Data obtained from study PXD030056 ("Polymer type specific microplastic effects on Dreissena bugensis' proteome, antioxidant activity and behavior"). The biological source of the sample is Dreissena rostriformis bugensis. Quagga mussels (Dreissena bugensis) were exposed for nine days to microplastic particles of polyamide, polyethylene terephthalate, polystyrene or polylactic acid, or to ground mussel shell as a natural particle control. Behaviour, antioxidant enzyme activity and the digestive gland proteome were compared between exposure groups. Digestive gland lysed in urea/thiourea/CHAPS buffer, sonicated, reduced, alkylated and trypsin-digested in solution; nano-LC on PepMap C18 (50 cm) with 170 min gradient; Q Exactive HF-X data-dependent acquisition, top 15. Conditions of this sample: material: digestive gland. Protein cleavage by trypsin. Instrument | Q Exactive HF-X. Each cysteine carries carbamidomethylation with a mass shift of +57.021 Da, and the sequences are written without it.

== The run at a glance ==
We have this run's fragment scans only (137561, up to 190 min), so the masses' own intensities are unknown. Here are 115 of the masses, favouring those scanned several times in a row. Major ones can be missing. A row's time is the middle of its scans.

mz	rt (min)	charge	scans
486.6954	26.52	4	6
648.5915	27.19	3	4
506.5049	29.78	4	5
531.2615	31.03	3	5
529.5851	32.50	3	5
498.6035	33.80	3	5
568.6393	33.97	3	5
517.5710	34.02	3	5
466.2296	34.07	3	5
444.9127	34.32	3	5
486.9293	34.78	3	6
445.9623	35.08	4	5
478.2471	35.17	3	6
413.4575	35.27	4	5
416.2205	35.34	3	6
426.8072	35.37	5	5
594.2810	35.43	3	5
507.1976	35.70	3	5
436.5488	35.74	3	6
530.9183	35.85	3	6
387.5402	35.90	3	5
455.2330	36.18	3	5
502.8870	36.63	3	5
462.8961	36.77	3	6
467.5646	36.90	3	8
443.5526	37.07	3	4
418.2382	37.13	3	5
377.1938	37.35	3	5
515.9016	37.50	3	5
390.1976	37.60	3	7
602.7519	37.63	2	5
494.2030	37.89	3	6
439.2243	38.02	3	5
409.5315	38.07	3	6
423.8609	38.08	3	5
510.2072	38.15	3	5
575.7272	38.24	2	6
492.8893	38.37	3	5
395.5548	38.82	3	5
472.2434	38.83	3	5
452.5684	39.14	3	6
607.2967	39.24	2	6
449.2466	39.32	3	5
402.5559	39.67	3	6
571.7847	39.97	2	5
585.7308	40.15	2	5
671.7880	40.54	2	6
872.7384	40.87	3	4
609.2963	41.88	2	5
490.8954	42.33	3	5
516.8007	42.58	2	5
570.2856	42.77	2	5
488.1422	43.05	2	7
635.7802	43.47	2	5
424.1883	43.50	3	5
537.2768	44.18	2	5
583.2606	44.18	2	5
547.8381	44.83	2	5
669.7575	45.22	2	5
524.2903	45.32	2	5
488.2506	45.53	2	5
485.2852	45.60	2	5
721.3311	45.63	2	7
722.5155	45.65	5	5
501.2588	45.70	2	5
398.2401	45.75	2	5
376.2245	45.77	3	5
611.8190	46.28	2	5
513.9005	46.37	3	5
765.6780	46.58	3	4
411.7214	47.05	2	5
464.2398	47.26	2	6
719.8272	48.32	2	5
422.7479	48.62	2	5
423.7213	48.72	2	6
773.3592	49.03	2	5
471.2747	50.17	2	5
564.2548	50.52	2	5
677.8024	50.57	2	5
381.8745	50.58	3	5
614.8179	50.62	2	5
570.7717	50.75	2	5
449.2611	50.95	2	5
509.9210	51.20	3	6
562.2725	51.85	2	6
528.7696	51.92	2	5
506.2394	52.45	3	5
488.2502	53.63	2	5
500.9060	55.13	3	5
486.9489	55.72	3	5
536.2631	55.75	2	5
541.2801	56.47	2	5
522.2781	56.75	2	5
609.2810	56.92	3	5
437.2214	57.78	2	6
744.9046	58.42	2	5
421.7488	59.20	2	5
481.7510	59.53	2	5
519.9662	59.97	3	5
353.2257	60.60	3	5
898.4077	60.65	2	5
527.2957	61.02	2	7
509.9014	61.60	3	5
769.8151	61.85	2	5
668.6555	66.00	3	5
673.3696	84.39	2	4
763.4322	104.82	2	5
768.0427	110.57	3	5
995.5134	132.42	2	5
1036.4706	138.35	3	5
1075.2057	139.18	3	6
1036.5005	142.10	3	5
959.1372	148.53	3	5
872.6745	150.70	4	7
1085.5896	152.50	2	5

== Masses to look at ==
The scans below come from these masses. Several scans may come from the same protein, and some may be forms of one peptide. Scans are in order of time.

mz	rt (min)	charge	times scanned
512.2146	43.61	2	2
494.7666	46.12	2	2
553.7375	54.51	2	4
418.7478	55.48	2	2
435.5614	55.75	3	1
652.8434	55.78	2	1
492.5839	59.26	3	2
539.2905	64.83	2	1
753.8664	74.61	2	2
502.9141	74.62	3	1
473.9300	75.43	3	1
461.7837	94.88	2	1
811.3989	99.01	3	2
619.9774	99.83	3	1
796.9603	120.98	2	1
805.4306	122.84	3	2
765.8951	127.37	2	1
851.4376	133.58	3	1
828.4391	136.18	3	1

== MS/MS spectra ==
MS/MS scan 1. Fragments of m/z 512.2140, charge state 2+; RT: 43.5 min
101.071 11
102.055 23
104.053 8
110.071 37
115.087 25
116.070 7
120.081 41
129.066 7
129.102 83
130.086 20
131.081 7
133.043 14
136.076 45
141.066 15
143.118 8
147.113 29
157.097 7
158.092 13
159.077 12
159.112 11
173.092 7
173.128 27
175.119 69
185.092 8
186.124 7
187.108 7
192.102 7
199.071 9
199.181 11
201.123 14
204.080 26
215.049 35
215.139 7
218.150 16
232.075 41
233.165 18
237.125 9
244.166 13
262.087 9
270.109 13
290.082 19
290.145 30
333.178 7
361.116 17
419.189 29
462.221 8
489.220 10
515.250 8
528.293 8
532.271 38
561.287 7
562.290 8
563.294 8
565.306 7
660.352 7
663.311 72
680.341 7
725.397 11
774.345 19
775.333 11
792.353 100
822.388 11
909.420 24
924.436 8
Interpreted peaks: 175.119 y1 +R | 290.145 y2 +D | 419.189 y3 +E | 532.271 y4 +I | 663.311 y5 +M | 792.353 y6 +E | 232.075 b2 +AC | 361.116 b3 +E | 158.092 y1-NH3 | 515.250 y4-NH3 | 774.345 y6-H2O | 775.333 y6-NH3 | 204.080 a2 | 102.055 imm. E | 104.053 imm. M | 133.043 imm. C(cam)
Candidate sequences: {"ACEMIEDR": "99%"}
Source protein: Choline/carnitine acyltransferase domain-containing protein (DPMN_118172, A0A9D4JQV2, Dreissena polymorpha)

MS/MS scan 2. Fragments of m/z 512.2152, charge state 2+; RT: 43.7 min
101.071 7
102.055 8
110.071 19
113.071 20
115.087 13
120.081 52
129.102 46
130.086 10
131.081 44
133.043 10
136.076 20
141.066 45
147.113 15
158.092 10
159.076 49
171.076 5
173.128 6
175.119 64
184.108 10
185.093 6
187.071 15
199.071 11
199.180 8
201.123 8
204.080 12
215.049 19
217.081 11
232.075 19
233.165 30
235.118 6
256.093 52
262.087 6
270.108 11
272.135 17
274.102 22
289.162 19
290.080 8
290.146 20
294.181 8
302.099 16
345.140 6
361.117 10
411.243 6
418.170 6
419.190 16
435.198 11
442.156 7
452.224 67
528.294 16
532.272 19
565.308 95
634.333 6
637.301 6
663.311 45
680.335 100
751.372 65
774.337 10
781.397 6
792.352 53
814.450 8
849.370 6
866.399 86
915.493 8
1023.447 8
Same precursor as scan 1 and at about the same time. Recurring here: scan 1's b2, b3, y1, y2, y3, y4, y5 and y6.
Interpreted peaks: 175.119 y1 +R | 290.146 y2 +D | 419.190 y3 +E | 532.272 y4 +I | 663.311 y5 +M | 792.352 y6 +E | 232.075 b2 +AC | 361.117 b3 +E | 158.092 y1-NH3 | 272.135 y2-H2O | 774.337 y6-H2O | 204.080 a2 | 102.055 imm. E | 133.043 imm. C(cam)
Candidate sequences: {"ACEMIEDR": "99%"}
Source protein: Choline/carnitine acyltransferase domain-containing protein (DPMN_118172, A0A9D4JQV2, Dreissena polymorpha)

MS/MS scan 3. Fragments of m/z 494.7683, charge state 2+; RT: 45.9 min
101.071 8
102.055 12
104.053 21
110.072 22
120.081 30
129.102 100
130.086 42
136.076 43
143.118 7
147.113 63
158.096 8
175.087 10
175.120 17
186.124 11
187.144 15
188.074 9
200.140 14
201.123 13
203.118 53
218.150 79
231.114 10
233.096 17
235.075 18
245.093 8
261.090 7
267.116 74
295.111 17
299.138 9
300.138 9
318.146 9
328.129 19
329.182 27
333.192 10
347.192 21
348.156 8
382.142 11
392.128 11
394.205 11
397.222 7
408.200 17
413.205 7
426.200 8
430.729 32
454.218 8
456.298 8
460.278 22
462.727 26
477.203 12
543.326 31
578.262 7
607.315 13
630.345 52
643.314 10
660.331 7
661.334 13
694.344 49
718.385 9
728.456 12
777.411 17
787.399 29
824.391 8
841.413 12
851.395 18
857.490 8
Interpreted peaks: none
Candidate sequences: no reliable match
Part of the spectrum fits: M(ox)FSM(ox)IEAK, charge 2, m/z 494.73; its peaks: 147.113 y1 | 218.150 y2 | 295.111 b2 | 347.192 y3 | 382.142 b3 | 460.278 y4 | 607.315 y5 | 694.344 y6 | 841.413 y7

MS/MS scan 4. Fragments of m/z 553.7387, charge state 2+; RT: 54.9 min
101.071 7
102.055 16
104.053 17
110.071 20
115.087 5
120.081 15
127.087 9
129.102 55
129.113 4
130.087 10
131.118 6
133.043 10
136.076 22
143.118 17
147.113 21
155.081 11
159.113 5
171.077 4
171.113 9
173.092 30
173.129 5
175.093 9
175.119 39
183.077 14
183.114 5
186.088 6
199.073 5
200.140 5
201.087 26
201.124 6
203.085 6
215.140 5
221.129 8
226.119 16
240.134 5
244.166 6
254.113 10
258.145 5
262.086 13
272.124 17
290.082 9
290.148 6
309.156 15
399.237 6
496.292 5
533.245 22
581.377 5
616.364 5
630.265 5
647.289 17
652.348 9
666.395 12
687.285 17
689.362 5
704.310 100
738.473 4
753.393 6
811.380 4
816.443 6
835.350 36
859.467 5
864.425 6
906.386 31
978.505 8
Interpreted peaks: 175.119 y1 +R | 290.148 y2 +D | 533.245 y4 +GW | 647.289 y5 +N | 704.310 y6 +G | 835.350 y7 +M | 906.386 y8 +A | 201.087 b2 +EA | 272.124 b3 +A | 630.265 y5-NH3 | 687.285 y6-NH3 | 183.077 b2-H2O | 254.113 b3-H2O | 102.055 a1 | 173.092 a2 | 203.085 internal AM | 104.053 imm. M | 129.113 imm. R
Candidate sequences: {"EAAMGNGWDR": "99%"}
Source protein: Choline/carnitine acyltransferase domain-containing protein (DPMN_118172, A0A9D4JQV2, Dreissena polymorpha)

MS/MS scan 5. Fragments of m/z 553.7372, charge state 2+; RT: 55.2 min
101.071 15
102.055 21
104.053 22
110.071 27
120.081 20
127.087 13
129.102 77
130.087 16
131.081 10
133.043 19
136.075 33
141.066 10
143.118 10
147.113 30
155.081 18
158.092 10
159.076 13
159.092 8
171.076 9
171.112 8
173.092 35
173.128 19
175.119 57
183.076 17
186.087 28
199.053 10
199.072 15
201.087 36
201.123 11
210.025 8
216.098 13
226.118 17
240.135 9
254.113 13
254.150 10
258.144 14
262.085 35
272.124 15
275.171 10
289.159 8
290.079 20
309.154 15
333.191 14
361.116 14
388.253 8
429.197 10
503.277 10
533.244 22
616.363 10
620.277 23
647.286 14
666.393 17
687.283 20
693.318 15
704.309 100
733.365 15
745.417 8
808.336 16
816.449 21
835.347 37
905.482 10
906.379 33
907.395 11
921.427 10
The same precursor as scan 4 and at about the same time. Recurring here: that scan's b2, b3, y1, y4, y5, y6, y7 and y8.
Interpreted peaks: 175.119 y1 +R | 533.244 y4 +GWD | 647.286 y5 +N | 704.309 y6 +G | 835.347 y7 +M | 906.379 y8 +A | 201.087 b2 +EA | 272.124 b3 +A | 158.092 y1-NH3 | 687.283 y6-NH3 | 183.076 b2-H2O | 254.113 b3-H2O | 102.055 a1 | 173.092 a2 | 104.053 imm. M | 159.092 imm. W
Candidate sequences: {"EAAMGNGWDR": "99%"}
Source protein: Choline/carnitine acyltransferase domain-containing protein (DPMN_118172, A0A9D4JQV2, Dreissena polymorpha)
Likely co-fragmented peptide: CEAEIDLQK, charge 2, m/z 553.26; its peaks: 147.113 y1 | 275.171 y2 | 290.079 b2 | 361.116 b3 | 388.253 y3 | 503.277 y4 | 616.363 y5 | 816.449 y7

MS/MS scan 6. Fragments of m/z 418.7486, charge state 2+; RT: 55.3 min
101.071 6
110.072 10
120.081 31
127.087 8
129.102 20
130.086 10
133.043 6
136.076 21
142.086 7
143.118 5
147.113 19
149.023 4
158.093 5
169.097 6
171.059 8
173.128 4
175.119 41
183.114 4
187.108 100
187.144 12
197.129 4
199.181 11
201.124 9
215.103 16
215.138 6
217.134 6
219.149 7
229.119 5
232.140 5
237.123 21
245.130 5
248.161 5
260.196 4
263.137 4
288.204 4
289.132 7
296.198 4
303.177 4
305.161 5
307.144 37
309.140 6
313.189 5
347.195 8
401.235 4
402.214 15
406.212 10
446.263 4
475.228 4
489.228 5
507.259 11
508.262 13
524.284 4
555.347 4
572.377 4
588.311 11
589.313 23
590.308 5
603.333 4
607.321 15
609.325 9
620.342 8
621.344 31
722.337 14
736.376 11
Interpreted peaks: none
Candidate sequences: no reliable match

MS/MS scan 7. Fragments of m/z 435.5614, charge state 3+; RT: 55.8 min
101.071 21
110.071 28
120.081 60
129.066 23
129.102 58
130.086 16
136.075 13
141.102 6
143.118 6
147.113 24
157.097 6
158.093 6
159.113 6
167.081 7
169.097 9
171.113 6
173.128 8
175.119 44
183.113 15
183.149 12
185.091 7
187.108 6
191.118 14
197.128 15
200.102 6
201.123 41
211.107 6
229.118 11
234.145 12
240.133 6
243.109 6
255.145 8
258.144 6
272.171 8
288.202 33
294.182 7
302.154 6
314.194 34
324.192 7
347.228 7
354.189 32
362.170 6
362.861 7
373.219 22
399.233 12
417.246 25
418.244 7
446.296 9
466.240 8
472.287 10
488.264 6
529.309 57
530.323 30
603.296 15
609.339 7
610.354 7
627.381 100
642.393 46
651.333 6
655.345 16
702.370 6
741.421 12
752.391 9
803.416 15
Interpreted peaks: 175.119 y1 +R | 466.240 y3 +QY | 603.296 y4 +H | 302.154 y4++ | 803.416 y6 +TV | 362.861 y9+++ +PSV | 158.093 y1-NH3 | 191.118 a2 | 101.071 imm. Q | 110.071 imm. H | 120.081 imm. F | 136.075 imm. Y
Candidate sequences: {"FAPSVTVHQYR": "90%"}
Source protein: Ig-like domain-containing protein (DPMN_001824, A0A9D4MLM9, Dreissena polymorpha)
Likely co-fragmented peptide: EVLGVTPR, charge 2, m/z 435.76; its peaks: 229.118 b2 | 272.171 y2 | 373.219 y3 | 472.287 y4 | 529.309 y5 | 642.393 y6

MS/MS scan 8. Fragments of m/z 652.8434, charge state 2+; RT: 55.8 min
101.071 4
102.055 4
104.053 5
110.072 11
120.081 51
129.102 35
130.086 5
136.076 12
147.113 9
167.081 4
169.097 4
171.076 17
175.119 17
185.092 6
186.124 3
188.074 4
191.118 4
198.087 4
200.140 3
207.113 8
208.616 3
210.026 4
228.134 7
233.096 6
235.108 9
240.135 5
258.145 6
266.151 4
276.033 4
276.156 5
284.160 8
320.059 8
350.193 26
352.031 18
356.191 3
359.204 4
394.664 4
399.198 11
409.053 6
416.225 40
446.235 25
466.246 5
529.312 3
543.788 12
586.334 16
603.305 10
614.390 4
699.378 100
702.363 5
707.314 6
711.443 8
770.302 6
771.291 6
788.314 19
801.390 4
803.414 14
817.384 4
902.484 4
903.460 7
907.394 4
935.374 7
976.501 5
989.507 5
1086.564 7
Same neutral mass as scan 7, at another charge and at about the same time. Shared peaks include scan 7's y1, y3 and y6.
Interpreted peaks: 175.119 y1 +R | 466.246 y3 +QY | 702.363 y5 +VH | 803.414 y6 +T | 902.484 y7 +V | 989.507 y8 +S | 1086.564 y9 +P | 543.788 y9++ | 603.305 b6 | 191.118 a2 | 266.151 internal PSV-H2O | 284.160 internal PSV | 101.071 imm. Q | 110.072 imm. H | 120.081 imm. F | 136.076 imm. Y
Candidate sequences: {"FAPSVTVHQYR": "99%"}
Source protein: Ig-like domain-containing protein (DPMN_001824, A0A9D4MLM9, Dreissena polymorpha)

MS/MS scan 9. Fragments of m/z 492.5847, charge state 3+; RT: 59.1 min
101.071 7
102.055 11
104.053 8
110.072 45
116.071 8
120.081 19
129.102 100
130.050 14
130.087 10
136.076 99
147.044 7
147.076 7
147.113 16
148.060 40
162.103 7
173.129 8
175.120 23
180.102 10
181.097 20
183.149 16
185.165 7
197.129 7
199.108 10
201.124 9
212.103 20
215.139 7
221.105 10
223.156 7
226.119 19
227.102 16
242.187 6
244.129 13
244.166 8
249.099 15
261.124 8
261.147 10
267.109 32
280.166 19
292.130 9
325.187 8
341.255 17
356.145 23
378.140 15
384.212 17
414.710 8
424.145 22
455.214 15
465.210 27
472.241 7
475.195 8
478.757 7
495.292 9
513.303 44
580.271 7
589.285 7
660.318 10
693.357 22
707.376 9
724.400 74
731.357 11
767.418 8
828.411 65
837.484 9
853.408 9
Interpreted peaks: 175.120 y1 +R | 589.285 y4 +NNW | 660.318 y5 +A | 731.357 y6 +A | 828.411 y7 +P | 414.710 y7++ | 478.757 y8++ +K | 292.130 b2 +YQ | 101.071 imm. Q | 136.076 imm. Y
Candidate sequences: {"YQIDKPAANNWR": "99%"}
Source protein: Ig-like domain-containing protein (DPMN_001824, A0A9D4MLM9, Dreissena polymorpha)

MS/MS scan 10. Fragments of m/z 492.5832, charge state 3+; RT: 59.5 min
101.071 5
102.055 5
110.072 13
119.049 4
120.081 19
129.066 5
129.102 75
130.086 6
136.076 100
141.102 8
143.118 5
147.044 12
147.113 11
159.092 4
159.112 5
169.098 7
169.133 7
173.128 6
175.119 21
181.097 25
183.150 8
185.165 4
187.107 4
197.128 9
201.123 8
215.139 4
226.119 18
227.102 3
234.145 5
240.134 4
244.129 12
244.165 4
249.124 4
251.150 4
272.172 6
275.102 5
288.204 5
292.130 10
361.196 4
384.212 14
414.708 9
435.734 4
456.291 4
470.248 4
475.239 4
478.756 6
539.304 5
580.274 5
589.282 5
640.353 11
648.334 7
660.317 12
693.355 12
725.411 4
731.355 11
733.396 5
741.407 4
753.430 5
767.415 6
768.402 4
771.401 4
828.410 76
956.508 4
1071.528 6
Same precursor as scan 9 and at about the same time. Shared peaks include that scan's b2, y1, y4, y5, y6, y7, y7++ and y8++.
Interpreted peaks: 175.119 y1 +R | 361.196 y2 +W | 475.239 y3 +N | 589.282 y4 +N | 660.317 y5 +A | 731.355 y6 +A | 828.410 y7 +P | 414.708 y7++ | 956.508 y8 +K | 478.756 y8++ | 1071.528 y9 +D | 292.130 b2 +YQ | 648.334 b5 +IDK | 470.248 y8-NH3++ | 275.102 b2-NH3 | 141.102 internal PA-CO | 169.098 internal PA | 240.134 internal PAA | 244.129 internal DK | 101.071 imm. Q | 136.076 imm. Y | 159.092 imm. W
Candidate sequences: {"YQIDKPAANNWR": "99%"}
Source protein: Ig-like domain-containing protein (DPMN_001824, A0A9D4MLM9, Dreissena polymorpha)

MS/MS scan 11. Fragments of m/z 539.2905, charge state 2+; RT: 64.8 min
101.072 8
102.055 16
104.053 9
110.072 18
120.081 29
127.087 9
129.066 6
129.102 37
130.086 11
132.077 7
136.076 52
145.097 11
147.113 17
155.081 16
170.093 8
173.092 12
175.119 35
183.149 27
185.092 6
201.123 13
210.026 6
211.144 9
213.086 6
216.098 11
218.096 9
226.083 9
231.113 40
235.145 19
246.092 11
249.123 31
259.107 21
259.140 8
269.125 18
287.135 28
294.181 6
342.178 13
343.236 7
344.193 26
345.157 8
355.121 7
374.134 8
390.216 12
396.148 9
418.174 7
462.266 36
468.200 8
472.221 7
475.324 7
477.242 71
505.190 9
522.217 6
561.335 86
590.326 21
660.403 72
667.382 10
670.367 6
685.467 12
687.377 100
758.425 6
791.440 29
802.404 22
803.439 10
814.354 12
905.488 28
Interpreted peaks: 175.119 y1 +R | 462.266 y4 +SSL | 561.335 y5 +V | 660.403 y6 +V | 791.440 y7 +M | 905.488 y8 +N | 173.092 b2 +AT | 287.135 b3 +N | 418.174 b4 +M | 155.081 b2-H2O | 269.125 b3-H2O | 145.097 a2 | 259.140 a3 | 345.157 internal NMV | 104.053 imm. M
Candidate sequences: {"ATNMVVSSLR": "99%"}
Source protein: Choline/carnitine acyltransferase domain-containing protein (DPMN_118172, A0A9D4JQV2, Dreissena polymorpha)
Likely co-fragmented peptide: EFDPLSSQR, charge 2, m/z 539.76; its peaks: 477.242 y4 | 590.326 y5 | 687.377 y6 | 802.404 y7

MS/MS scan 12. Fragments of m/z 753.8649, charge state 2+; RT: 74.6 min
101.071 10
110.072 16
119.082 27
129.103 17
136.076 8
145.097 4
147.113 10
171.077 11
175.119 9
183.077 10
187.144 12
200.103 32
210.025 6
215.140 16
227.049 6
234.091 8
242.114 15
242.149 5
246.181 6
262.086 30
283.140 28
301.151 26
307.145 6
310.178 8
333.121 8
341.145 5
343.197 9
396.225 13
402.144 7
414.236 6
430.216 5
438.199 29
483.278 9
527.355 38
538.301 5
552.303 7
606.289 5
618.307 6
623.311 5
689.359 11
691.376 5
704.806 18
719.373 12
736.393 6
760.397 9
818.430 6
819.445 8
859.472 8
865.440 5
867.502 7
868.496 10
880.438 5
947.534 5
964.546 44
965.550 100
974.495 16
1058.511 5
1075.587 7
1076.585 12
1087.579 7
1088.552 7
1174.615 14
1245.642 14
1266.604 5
Interpreted peaks: 147.113 y1 +K | 310.178 y2 +Y | 552.303 y4 +LE | 689.359 y5 +H | 760.397 y6 +A | 859.472 y7 +V | 974.495 y8 +D | 1087.579 y9 +L | 1174.615 y10 +S | 1245.642 y11 +A | 262.086 b2 +TC | 333.121 b3 +A | 129.103 y1-H2O | 402.144 b4-H2O | 234.091 a2 | 110.072 imm. H | 136.076 imm. Y
Candidate sequences: {"TCASLDVAHLEYK": "99%"}
Source protein: Choline/carnitine acyltransferase domain-containing protein (DPMN_118172, A0A9D4JQV2, Dreissena polymorpha)

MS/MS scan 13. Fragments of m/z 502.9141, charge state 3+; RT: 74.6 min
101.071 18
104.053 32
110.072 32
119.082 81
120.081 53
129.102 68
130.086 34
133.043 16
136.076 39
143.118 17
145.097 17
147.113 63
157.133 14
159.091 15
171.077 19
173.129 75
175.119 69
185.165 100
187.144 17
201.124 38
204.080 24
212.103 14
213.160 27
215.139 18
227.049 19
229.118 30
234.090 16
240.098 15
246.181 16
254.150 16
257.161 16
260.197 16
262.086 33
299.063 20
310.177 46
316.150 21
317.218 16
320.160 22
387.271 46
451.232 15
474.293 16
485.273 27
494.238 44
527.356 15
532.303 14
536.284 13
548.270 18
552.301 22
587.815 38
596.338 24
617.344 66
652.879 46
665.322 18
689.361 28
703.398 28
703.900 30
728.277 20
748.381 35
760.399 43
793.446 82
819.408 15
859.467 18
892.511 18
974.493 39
Same neutral mass as scan 12, in a different charge state and at about the same time. Recurring here: that scan's b2, y1, y2, y4, y5, y6, y7 and y8.
Interpreted peaks: 147.113 y1 +K | 310.177 y2 +Y | 552.301 y4 +LE | 689.361 y5 +H | 760.399 y6 +A | 859.467 y7 +V | 974.493 y8 +D | 587.815 y10++ +SL | 262.086 b2 +TC | 129.102 y1-H2O | 130.086 y1-NH3 | 234.090 a2 | 316.150 internal SLD | 451.232 internal AHLE | 110.072 imm. H | 133.043 imm. C(cam) | 136.076 imm. Y
Candidate sequences: {"TCASLDVAHLEYK": "99%"}
Source protein: Choline/carnitine acyltransferase domain-containing protein (DPMN_118172, A0A9D4JQV2, Dreissena polymorpha)

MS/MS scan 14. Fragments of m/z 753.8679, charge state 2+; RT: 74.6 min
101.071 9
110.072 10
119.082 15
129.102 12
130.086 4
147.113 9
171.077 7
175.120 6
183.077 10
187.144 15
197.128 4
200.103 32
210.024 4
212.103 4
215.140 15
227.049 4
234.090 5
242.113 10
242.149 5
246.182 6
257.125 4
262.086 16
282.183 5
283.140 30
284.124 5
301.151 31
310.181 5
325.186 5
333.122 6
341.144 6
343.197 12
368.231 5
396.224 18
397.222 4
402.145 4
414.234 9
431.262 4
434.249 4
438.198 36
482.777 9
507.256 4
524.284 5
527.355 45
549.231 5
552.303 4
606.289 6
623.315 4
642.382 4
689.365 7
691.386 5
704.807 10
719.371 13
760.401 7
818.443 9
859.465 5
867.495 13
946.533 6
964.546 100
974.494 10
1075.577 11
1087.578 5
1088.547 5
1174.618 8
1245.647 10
Same neutral mass as scan 13, in a different charge state and at about the same time. The peaks in common include scan 13's b2, y1, y4, y5, y6, y7 and y8.
Interpreted peaks: 147.113 y1 +K | 552.303 y4 +LEY | 689.365 y5 +H | 760.401 y6 +A | 859.465 y7 +V | 974.494 y8 +D | 1087.578 y9 +L | 1174.618 y10 +S | 1245.647 y11 +A | 262.086 b2 +TC | 333.122 b3 +A | 129.102 y1-H2O | 130.086 y1-NH3 | 402.145 b4-H2O | 234.090 a2 | 110.072 imm. H
Candidate sequences: {"TCASLDVAHLEYK": "99%"}
Source protein: Choline/carnitine acyltransferase domain-containing protein (DPMN_118172, A0A9D4JQV2, Dreissena polymorpha)

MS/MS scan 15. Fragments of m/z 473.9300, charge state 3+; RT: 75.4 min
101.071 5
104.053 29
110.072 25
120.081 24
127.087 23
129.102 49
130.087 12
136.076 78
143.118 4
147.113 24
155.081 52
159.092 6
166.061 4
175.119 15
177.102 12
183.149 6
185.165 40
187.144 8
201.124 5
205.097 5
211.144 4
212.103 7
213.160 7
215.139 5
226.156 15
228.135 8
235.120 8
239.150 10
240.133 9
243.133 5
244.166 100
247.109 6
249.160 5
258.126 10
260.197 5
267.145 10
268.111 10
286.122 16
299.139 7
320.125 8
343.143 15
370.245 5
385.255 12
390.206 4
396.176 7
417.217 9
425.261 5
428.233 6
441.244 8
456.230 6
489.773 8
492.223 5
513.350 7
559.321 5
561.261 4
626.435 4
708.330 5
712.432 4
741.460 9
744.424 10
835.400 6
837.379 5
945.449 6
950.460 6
Interpreted peaks: 147.113 y1 +K | 244.166 y2 +P | 561.261 y5 +AMD | 708.330 y6 +F | 837.379 y7 +E | 950.460 y8 +L | 213.160 b2 +IV | 129.102 y1-H2O | 130.087 y1-NH3 | 226.156 b4-H2O++ | 185.165 a2 | 370.245 internal QKL | 101.071 imm. Q | 104.053 imm. M | 120.081 imm. F
Candidate sequences: {"IVQKLEFAMDPK at M+1": "99%"}
Source protein: Choline/carnitine acyltransferase domain-containing protein (DPMN_118172, A0A9D4JQV2, Dreissena polymorpha)

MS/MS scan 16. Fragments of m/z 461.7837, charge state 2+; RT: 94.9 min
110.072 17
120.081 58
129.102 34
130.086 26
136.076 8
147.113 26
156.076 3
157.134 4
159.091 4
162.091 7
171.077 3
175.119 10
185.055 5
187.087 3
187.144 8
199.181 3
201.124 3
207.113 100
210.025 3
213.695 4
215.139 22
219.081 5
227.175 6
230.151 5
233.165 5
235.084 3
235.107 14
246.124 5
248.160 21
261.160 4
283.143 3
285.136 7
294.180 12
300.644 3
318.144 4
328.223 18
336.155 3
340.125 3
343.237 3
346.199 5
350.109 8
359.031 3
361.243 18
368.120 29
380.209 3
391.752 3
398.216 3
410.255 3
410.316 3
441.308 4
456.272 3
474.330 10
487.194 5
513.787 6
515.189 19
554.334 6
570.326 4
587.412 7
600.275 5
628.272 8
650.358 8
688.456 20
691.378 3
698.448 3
Interpreted peaks: 147.113 y1 +K | 248.160 y2 +T | 361.243 y3 +L | 474.330 y4 +I | 587.412 y5 +L | 688.456 y6 +T | 235.107 b2 +SF | 336.155 b3 +T | 129.102 y1-H2O | 130.086 y1-NH3 | 230.151 y2-H2O | 343.237 y3-H2O | 318.144 b3-H2O | 207.113 a2 | 187.144 internal TL-CO | 199.181 internal LI-CO | 215.139 internal TL | 227.175 internal LI | 328.223 internal TLI | 441.308 internal TLIL | 120.081 imm. F
Candidate sequences: {"SFTLILTK": "99%"}
Source protein: Choline/carnitine acyltransferase domain-containing protein (DPMN_118172, A0A9D4JQV2, Dreissena polymorpha)

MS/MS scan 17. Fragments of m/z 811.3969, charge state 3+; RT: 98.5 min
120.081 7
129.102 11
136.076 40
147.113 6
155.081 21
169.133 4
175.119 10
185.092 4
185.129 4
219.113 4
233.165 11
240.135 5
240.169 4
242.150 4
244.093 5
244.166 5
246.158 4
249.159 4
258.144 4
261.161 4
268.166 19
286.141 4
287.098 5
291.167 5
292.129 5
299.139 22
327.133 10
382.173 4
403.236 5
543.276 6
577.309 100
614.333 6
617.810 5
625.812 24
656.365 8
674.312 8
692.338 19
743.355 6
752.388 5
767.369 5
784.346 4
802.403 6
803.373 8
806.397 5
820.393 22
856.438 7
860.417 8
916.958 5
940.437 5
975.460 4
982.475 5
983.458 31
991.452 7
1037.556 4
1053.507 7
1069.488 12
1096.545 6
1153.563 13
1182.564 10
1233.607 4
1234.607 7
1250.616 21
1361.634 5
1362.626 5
Interpreted peaks: 175.119 y1 +R | 246.158 y2 +A | 577.309 y5 +PAY | 692.338 y6 +D | 820.393 y7 +Q | 983.458 y8 +Y | 1096.545 y9 +L | 1153.563 y10 +G | 1250.616 y11 +P | 625.812 y11++ | 327.133 b2 +YY | 784.346 b6 | 940.437 b8 +GV | 1069.488 b9 +E | 1182.564 b10 +L | 803.373 y7-NH3 | 299.139 a2 | 155.081 internal PG | 240.135 internal EK-H2O | 244.093 internal QD | 258.144 internal EK | 268.166 internal LPG | 286.141 internal EGV | 292.129 internal YQ | 674.312 internal PGLYQD | 136.076 imm. Y
Candidate sequences: {"YYAEKEGVELPGLYQDPAYAR": "99%"}
Source protein: Choline/carnitine acyltransferase domain-containing protein (DPMN_118172, A0A9D4JQV2, Dreissena polymorpha)

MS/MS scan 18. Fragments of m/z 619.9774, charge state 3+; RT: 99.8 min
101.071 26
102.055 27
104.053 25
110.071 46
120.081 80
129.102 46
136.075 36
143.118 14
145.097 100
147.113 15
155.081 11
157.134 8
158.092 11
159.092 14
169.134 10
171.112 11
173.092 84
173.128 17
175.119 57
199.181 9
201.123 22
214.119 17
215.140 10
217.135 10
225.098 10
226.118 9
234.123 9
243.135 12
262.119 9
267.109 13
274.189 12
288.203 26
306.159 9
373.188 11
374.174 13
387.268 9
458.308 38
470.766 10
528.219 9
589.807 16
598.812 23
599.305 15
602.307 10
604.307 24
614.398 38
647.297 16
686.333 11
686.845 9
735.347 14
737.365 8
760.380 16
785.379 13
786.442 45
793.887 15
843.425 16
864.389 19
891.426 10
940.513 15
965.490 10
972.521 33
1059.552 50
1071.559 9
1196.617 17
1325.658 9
Interpreted peaks: 175.119 y1 +R | 288.203 y2 +L | 387.268 y3 +V | 458.308 y4 +A | 614.398 y6 +GV | 786.442 y8 +GD | 972.521 y9 +W | 1059.552 y10 +S | 1196.617 y11 +H | 598.812 y11++ | 1325.658 y12 +E | 793.887 y14++ +NF | 843.425 y15++ +V | 173.092 b2 +TA | 158.092 y1-NH3 | 589.807 y11-H2O++ | 785.379 y14-NH3++ | 155.081 b2-H2O | 145.097 a2 | 143.118 internal AV-CO | 171.112 internal AV | 214.119 internal VN | 225.098 internal HS | 234.123 internal NF-CO | 262.119 internal NF | 267.109 internal EH | 528.219 internal NFEH | 102.055 imm. E | 110.071 imm. H | 120.081 imm. F | 159.092 imm. W
Candidate sequences: {"TAVNFEHSWGDGVAVLR": "99%"}
Source protein: Choline/carnitine acyltransferase domain-containing protein (DPMN_118172, A0A9D4JQV2, Dreissena polymorpha)

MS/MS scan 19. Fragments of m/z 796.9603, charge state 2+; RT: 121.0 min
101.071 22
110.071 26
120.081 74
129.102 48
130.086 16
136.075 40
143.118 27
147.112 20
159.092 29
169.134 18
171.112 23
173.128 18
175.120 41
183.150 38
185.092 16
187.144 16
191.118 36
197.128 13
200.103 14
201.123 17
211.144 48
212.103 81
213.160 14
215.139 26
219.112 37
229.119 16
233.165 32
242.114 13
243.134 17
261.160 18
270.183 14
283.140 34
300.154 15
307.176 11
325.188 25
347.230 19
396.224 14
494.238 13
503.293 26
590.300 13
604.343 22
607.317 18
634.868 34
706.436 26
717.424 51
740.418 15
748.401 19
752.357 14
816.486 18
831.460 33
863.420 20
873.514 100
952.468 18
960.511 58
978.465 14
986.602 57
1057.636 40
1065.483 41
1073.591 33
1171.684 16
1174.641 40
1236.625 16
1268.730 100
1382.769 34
Interpreted peaks: 175.120 y1 +R | 503.293 y4 +TLN | 604.343 y5 +T | 717.424 y6 +L | 816.486 y7 +V | 873.514 y8 +G | 986.602 y9 +L | 1057.636 y10 +A | 1171.684 y11 +N | 1268.730 y12 +P | 634.868 y12++ | 1382.769 y13 +N | 740.418 y14++ +P | 211.144 b2 +LP | 325.188 b3 +N | 607.317 b6 +PNA | 307.176 b3-H2O | 590.300 b6-NH3 | 1073.591 b11-NH3 | 1174.641 b12-NH3 | 183.150 a2 | 143.118 internal LG-CO | 171.112 internal LG | 187.144 internal LT-CO | 197.128 internal LT-H2O | 212.103 internal PN | 213.160 internal VL | 215.139 internal LT | 270.183 internal LGV | 283.140 internal PNA | 396.224 internal PNAL | 494.238 internal PNPNA
Candidate sequences: {"LPNPNALGVLTTLNR": "99%"}
Source protein: Choline/carnitine acyltransferase domain-containing protein (DPMN_118172, A0A9D4JQV2, Dreissena polymorpha)

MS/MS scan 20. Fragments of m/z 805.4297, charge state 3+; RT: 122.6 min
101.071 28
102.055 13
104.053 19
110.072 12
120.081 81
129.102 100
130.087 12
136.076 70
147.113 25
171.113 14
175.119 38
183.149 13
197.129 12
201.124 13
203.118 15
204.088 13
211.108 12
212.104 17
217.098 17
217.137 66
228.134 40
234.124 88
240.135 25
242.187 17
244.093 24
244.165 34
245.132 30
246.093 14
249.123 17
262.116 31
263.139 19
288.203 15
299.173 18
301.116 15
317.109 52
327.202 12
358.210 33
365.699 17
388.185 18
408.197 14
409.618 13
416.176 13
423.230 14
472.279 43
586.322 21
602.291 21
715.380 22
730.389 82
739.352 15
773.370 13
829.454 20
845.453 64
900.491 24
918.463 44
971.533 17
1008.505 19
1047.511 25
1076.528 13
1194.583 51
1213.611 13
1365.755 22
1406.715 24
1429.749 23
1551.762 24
Interpreted peaks: 175.119 y1 +R | 730.389 y6 | 365.699 y6++ | 829.454 y7 +V | 900.491 y8 +A | 971.533 y9 +A | 1429.749 y13 | 715.380 y13++ | 1365.755 y13-CH4SO | 101.071 imm. Q | 104.053 imm. M
Candidate sequences: {"GSQGDISVLKPTLM(ox)AAVPVIMDR": "90%"}
Source protein: long-chain-fatty-acid--CoA ligase (DPMN_141813, A0A9D4GAP9, Dreissena polymorpha)

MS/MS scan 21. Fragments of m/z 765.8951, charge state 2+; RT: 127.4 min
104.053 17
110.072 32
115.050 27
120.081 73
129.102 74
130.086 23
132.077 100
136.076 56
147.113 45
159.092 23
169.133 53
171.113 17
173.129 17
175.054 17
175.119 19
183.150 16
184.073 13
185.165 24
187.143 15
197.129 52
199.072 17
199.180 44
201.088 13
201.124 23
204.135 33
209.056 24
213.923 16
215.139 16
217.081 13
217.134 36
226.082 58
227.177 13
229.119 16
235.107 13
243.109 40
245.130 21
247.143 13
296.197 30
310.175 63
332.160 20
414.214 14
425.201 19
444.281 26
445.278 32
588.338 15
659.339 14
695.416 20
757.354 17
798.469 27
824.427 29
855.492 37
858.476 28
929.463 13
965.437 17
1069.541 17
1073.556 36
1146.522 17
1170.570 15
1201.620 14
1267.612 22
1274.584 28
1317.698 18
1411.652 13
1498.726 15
Interpreted peaks: 147.113 y1 +K | 204.135 y2 +G | 445.278 y4 +LQ | 695.416 y6 +HI | 858.476 y7 +Y | 1201.620 y10 +DDI | 217.081 b2 +ES | 129.102 y1-H2O | 130.086 y1-NH3 | 199.072 b2-H2O | 110.072 imm. H | 136.076 imm. Y
Candidate sequences: {"ESLDDIYHILQGK": "75%"}
Source protein: Choline/carnitine acyltransferase domain-containing protein (DPMN_118172, A0A9D4JQV2, Dreissena polymorpha), if the peptide is right

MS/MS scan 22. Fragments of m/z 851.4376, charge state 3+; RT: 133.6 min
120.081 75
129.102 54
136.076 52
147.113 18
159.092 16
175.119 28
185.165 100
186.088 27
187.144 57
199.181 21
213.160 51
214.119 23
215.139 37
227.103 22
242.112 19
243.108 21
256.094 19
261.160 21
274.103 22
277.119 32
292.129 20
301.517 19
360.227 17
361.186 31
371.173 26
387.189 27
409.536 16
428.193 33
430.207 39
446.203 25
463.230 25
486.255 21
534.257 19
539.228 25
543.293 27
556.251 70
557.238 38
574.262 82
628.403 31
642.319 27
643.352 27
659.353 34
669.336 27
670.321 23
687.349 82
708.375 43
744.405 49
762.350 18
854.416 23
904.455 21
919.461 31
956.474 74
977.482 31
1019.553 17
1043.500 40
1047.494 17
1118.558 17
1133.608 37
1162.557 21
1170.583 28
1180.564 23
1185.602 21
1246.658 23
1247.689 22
Interpreted peaks: 175.119 y1 +R | 643.352 y6 | 744.405 y7 +T | 956.474 y9 +PD | 1043.500 y10 +S | 1180.564 y11 +H | 762.350 y14++ +LDD | 854.416 y16++ +LA | 977.482 y18++ +FV | 1170.583 y22++ | 213.160 b2 +LV | 486.255 b5 +DSA | 1162.557 y11-H2O | 185.165 a2 | 256.094 internal DSA-H2O | 274.103 internal DSA | 360.227 internal LFV | 387.189 internal DSAL | 120.081 imm. F
Candidate sequences: {"LVDSALFVLALDDHSPDTPNAVSR": "90%"}
Source protein: Choline/carnitine acyltransferase domain-containing protein (DPMN_118172, A0A9D4JQV2, Dreissena polymorpha)

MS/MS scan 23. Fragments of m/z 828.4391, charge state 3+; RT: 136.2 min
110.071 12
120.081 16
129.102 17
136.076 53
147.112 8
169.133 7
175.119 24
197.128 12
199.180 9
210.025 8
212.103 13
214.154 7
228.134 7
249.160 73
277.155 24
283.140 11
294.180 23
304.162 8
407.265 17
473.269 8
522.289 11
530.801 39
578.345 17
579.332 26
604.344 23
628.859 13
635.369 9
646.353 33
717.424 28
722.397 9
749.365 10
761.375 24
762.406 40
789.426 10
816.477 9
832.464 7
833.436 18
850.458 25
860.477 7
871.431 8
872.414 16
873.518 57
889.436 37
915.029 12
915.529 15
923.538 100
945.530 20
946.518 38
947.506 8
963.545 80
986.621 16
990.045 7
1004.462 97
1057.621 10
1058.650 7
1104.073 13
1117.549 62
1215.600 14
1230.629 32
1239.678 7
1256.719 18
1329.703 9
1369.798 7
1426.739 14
Relative to scan 19, this peptide measures about 890.39 Da heavier. The peaks in common include scan 19's y1, y5, y6, y8 and y10. Shifted by that mass: that scan's b3 to 1215.600 (b10 here).
Interpreted peaks: 175.119 y1 +R | 604.344 y5 | 717.424 y6 +L | 873.518 y8 +GV | 1057.621 y10 +AL | 923.538 y17++ | 1104.073 y20++ +MDD | 277.155 b2 +YI | 1215.600 b10 | 749.365 b13++ +PNA | 915.029 y17-NH3++ | 249.160 a2 | 283.140 internal PNA | 578.345 internal PRLPN | 136.076 imm. Y | 915.529 y17-NH3++ isotope
Candidate sequences: {"YIMDDPRLPNPNALGVLTTLNR": "90%"}
Source protein: Choline/carnitine acyltransferase domain-containing protein (DPMN_118172, A0A9D4JQV2, Dreissena polymorpha)

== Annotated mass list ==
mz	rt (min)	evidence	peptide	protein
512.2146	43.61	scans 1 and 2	ACEMIEDR	Choline/carnitine acyltransferase domain-containing protein (A0A9D4JQV2)
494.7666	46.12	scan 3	no label	-
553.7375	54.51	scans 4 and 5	EAAMGNGWDR	Choline/carnitine acyltransferase domain-containing protein (A0A9D4JQV2)
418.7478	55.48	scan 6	no label	-
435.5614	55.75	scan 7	FAPSVTVHQYR	Ig-like domain-containing protein (A0A9D4MLM9)
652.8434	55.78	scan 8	FAPSVTVHQYR	Ig-like domain-containing protein (A0A9D4MLM9)
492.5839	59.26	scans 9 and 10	YQIDKPAANNWR	Ig-like domain-containing protein (A0A9D4MLM9)
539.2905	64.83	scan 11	ATNMVVSSLR	Choline/carnitine acyltransferase domain-containing protein (A0A9D4JQV2)
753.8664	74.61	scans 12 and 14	TCASLDVAHLEYK	Choline/carnitine acyltransferase domain-containing protein (A0A9D4JQV2)
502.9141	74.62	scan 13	TCASLDVAHLEYK	Choline/carnitine acyltransferase domain-containing protein (A0A9D4JQV2)
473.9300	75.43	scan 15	IVQKLEFAMDPK at M+1	Choline/carnitine acyltransferase domain-containing protein (A0A9D4JQV2)
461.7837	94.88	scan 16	SFTLILTK	Choline/carnitine acyltransferase domain-containing protein (A0A9D4JQV2)
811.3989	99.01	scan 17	YYAEKEGVELPGLYQDPAYAR	Choline/carnitine acyltransferase domain-containing protein (A0A9D4JQV2)
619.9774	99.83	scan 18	TAVNFEHSWGDGVAVLR	Choline/carnitine acyltransferase domain-containing protein (A0A9D4JQV2)
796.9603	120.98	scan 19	LPNPNALGVLTTLNR	Choline/carnitine acyltransferase domain-containing protein (A0A9D4JQV2)
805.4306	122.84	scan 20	GSQGDISVLKPTLM(ox)AAVPVIMDR	long-chain-fatty-acid--CoA ligase (A0A9D4GAP9)
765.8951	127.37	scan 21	ESLDDIYHILQGK (uncertain)	Choline/carnitine acyltransferase domain-containing protein (A0A9D4JQV2), if the peptide is right
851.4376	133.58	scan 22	LVDSALFVLALDDHSPDTPNAVSR	Choline/carnitine acyltransferase domain-containing protein (A0A9D4JQV2)
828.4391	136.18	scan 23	YIMDDPRLPNPNALGVLTTLNR	Choline/carnitine acyltransferase domain-containing protein (A0A9D4JQV2)

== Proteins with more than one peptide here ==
- Scans 1, 2, 4, 5, 11, 12, 13, 14, 15, 16, 17, 18, 19, 22 and 23: 11 peptides of Choline/carnitine acyltransferase domain-containing protein (DPMN_118172, A0A9D4JQV2, Dreissena polymorpha). These scans cover residues 163-172, 286-307, 341-364, 379-386, 390-406, 435-446, 461-473, 536-543, 569-578 and 585-605 of its 683 residues. Scan 21 may belong here too.
- Scans 7, 8, 9 and 10: 2 peptides of Ig-like domain-containing protein (DPMN_001824, A0A9D4MLM9, Dreissena polymorpha). These scans cover residues 67-78 and 205-215 of its 344 residues.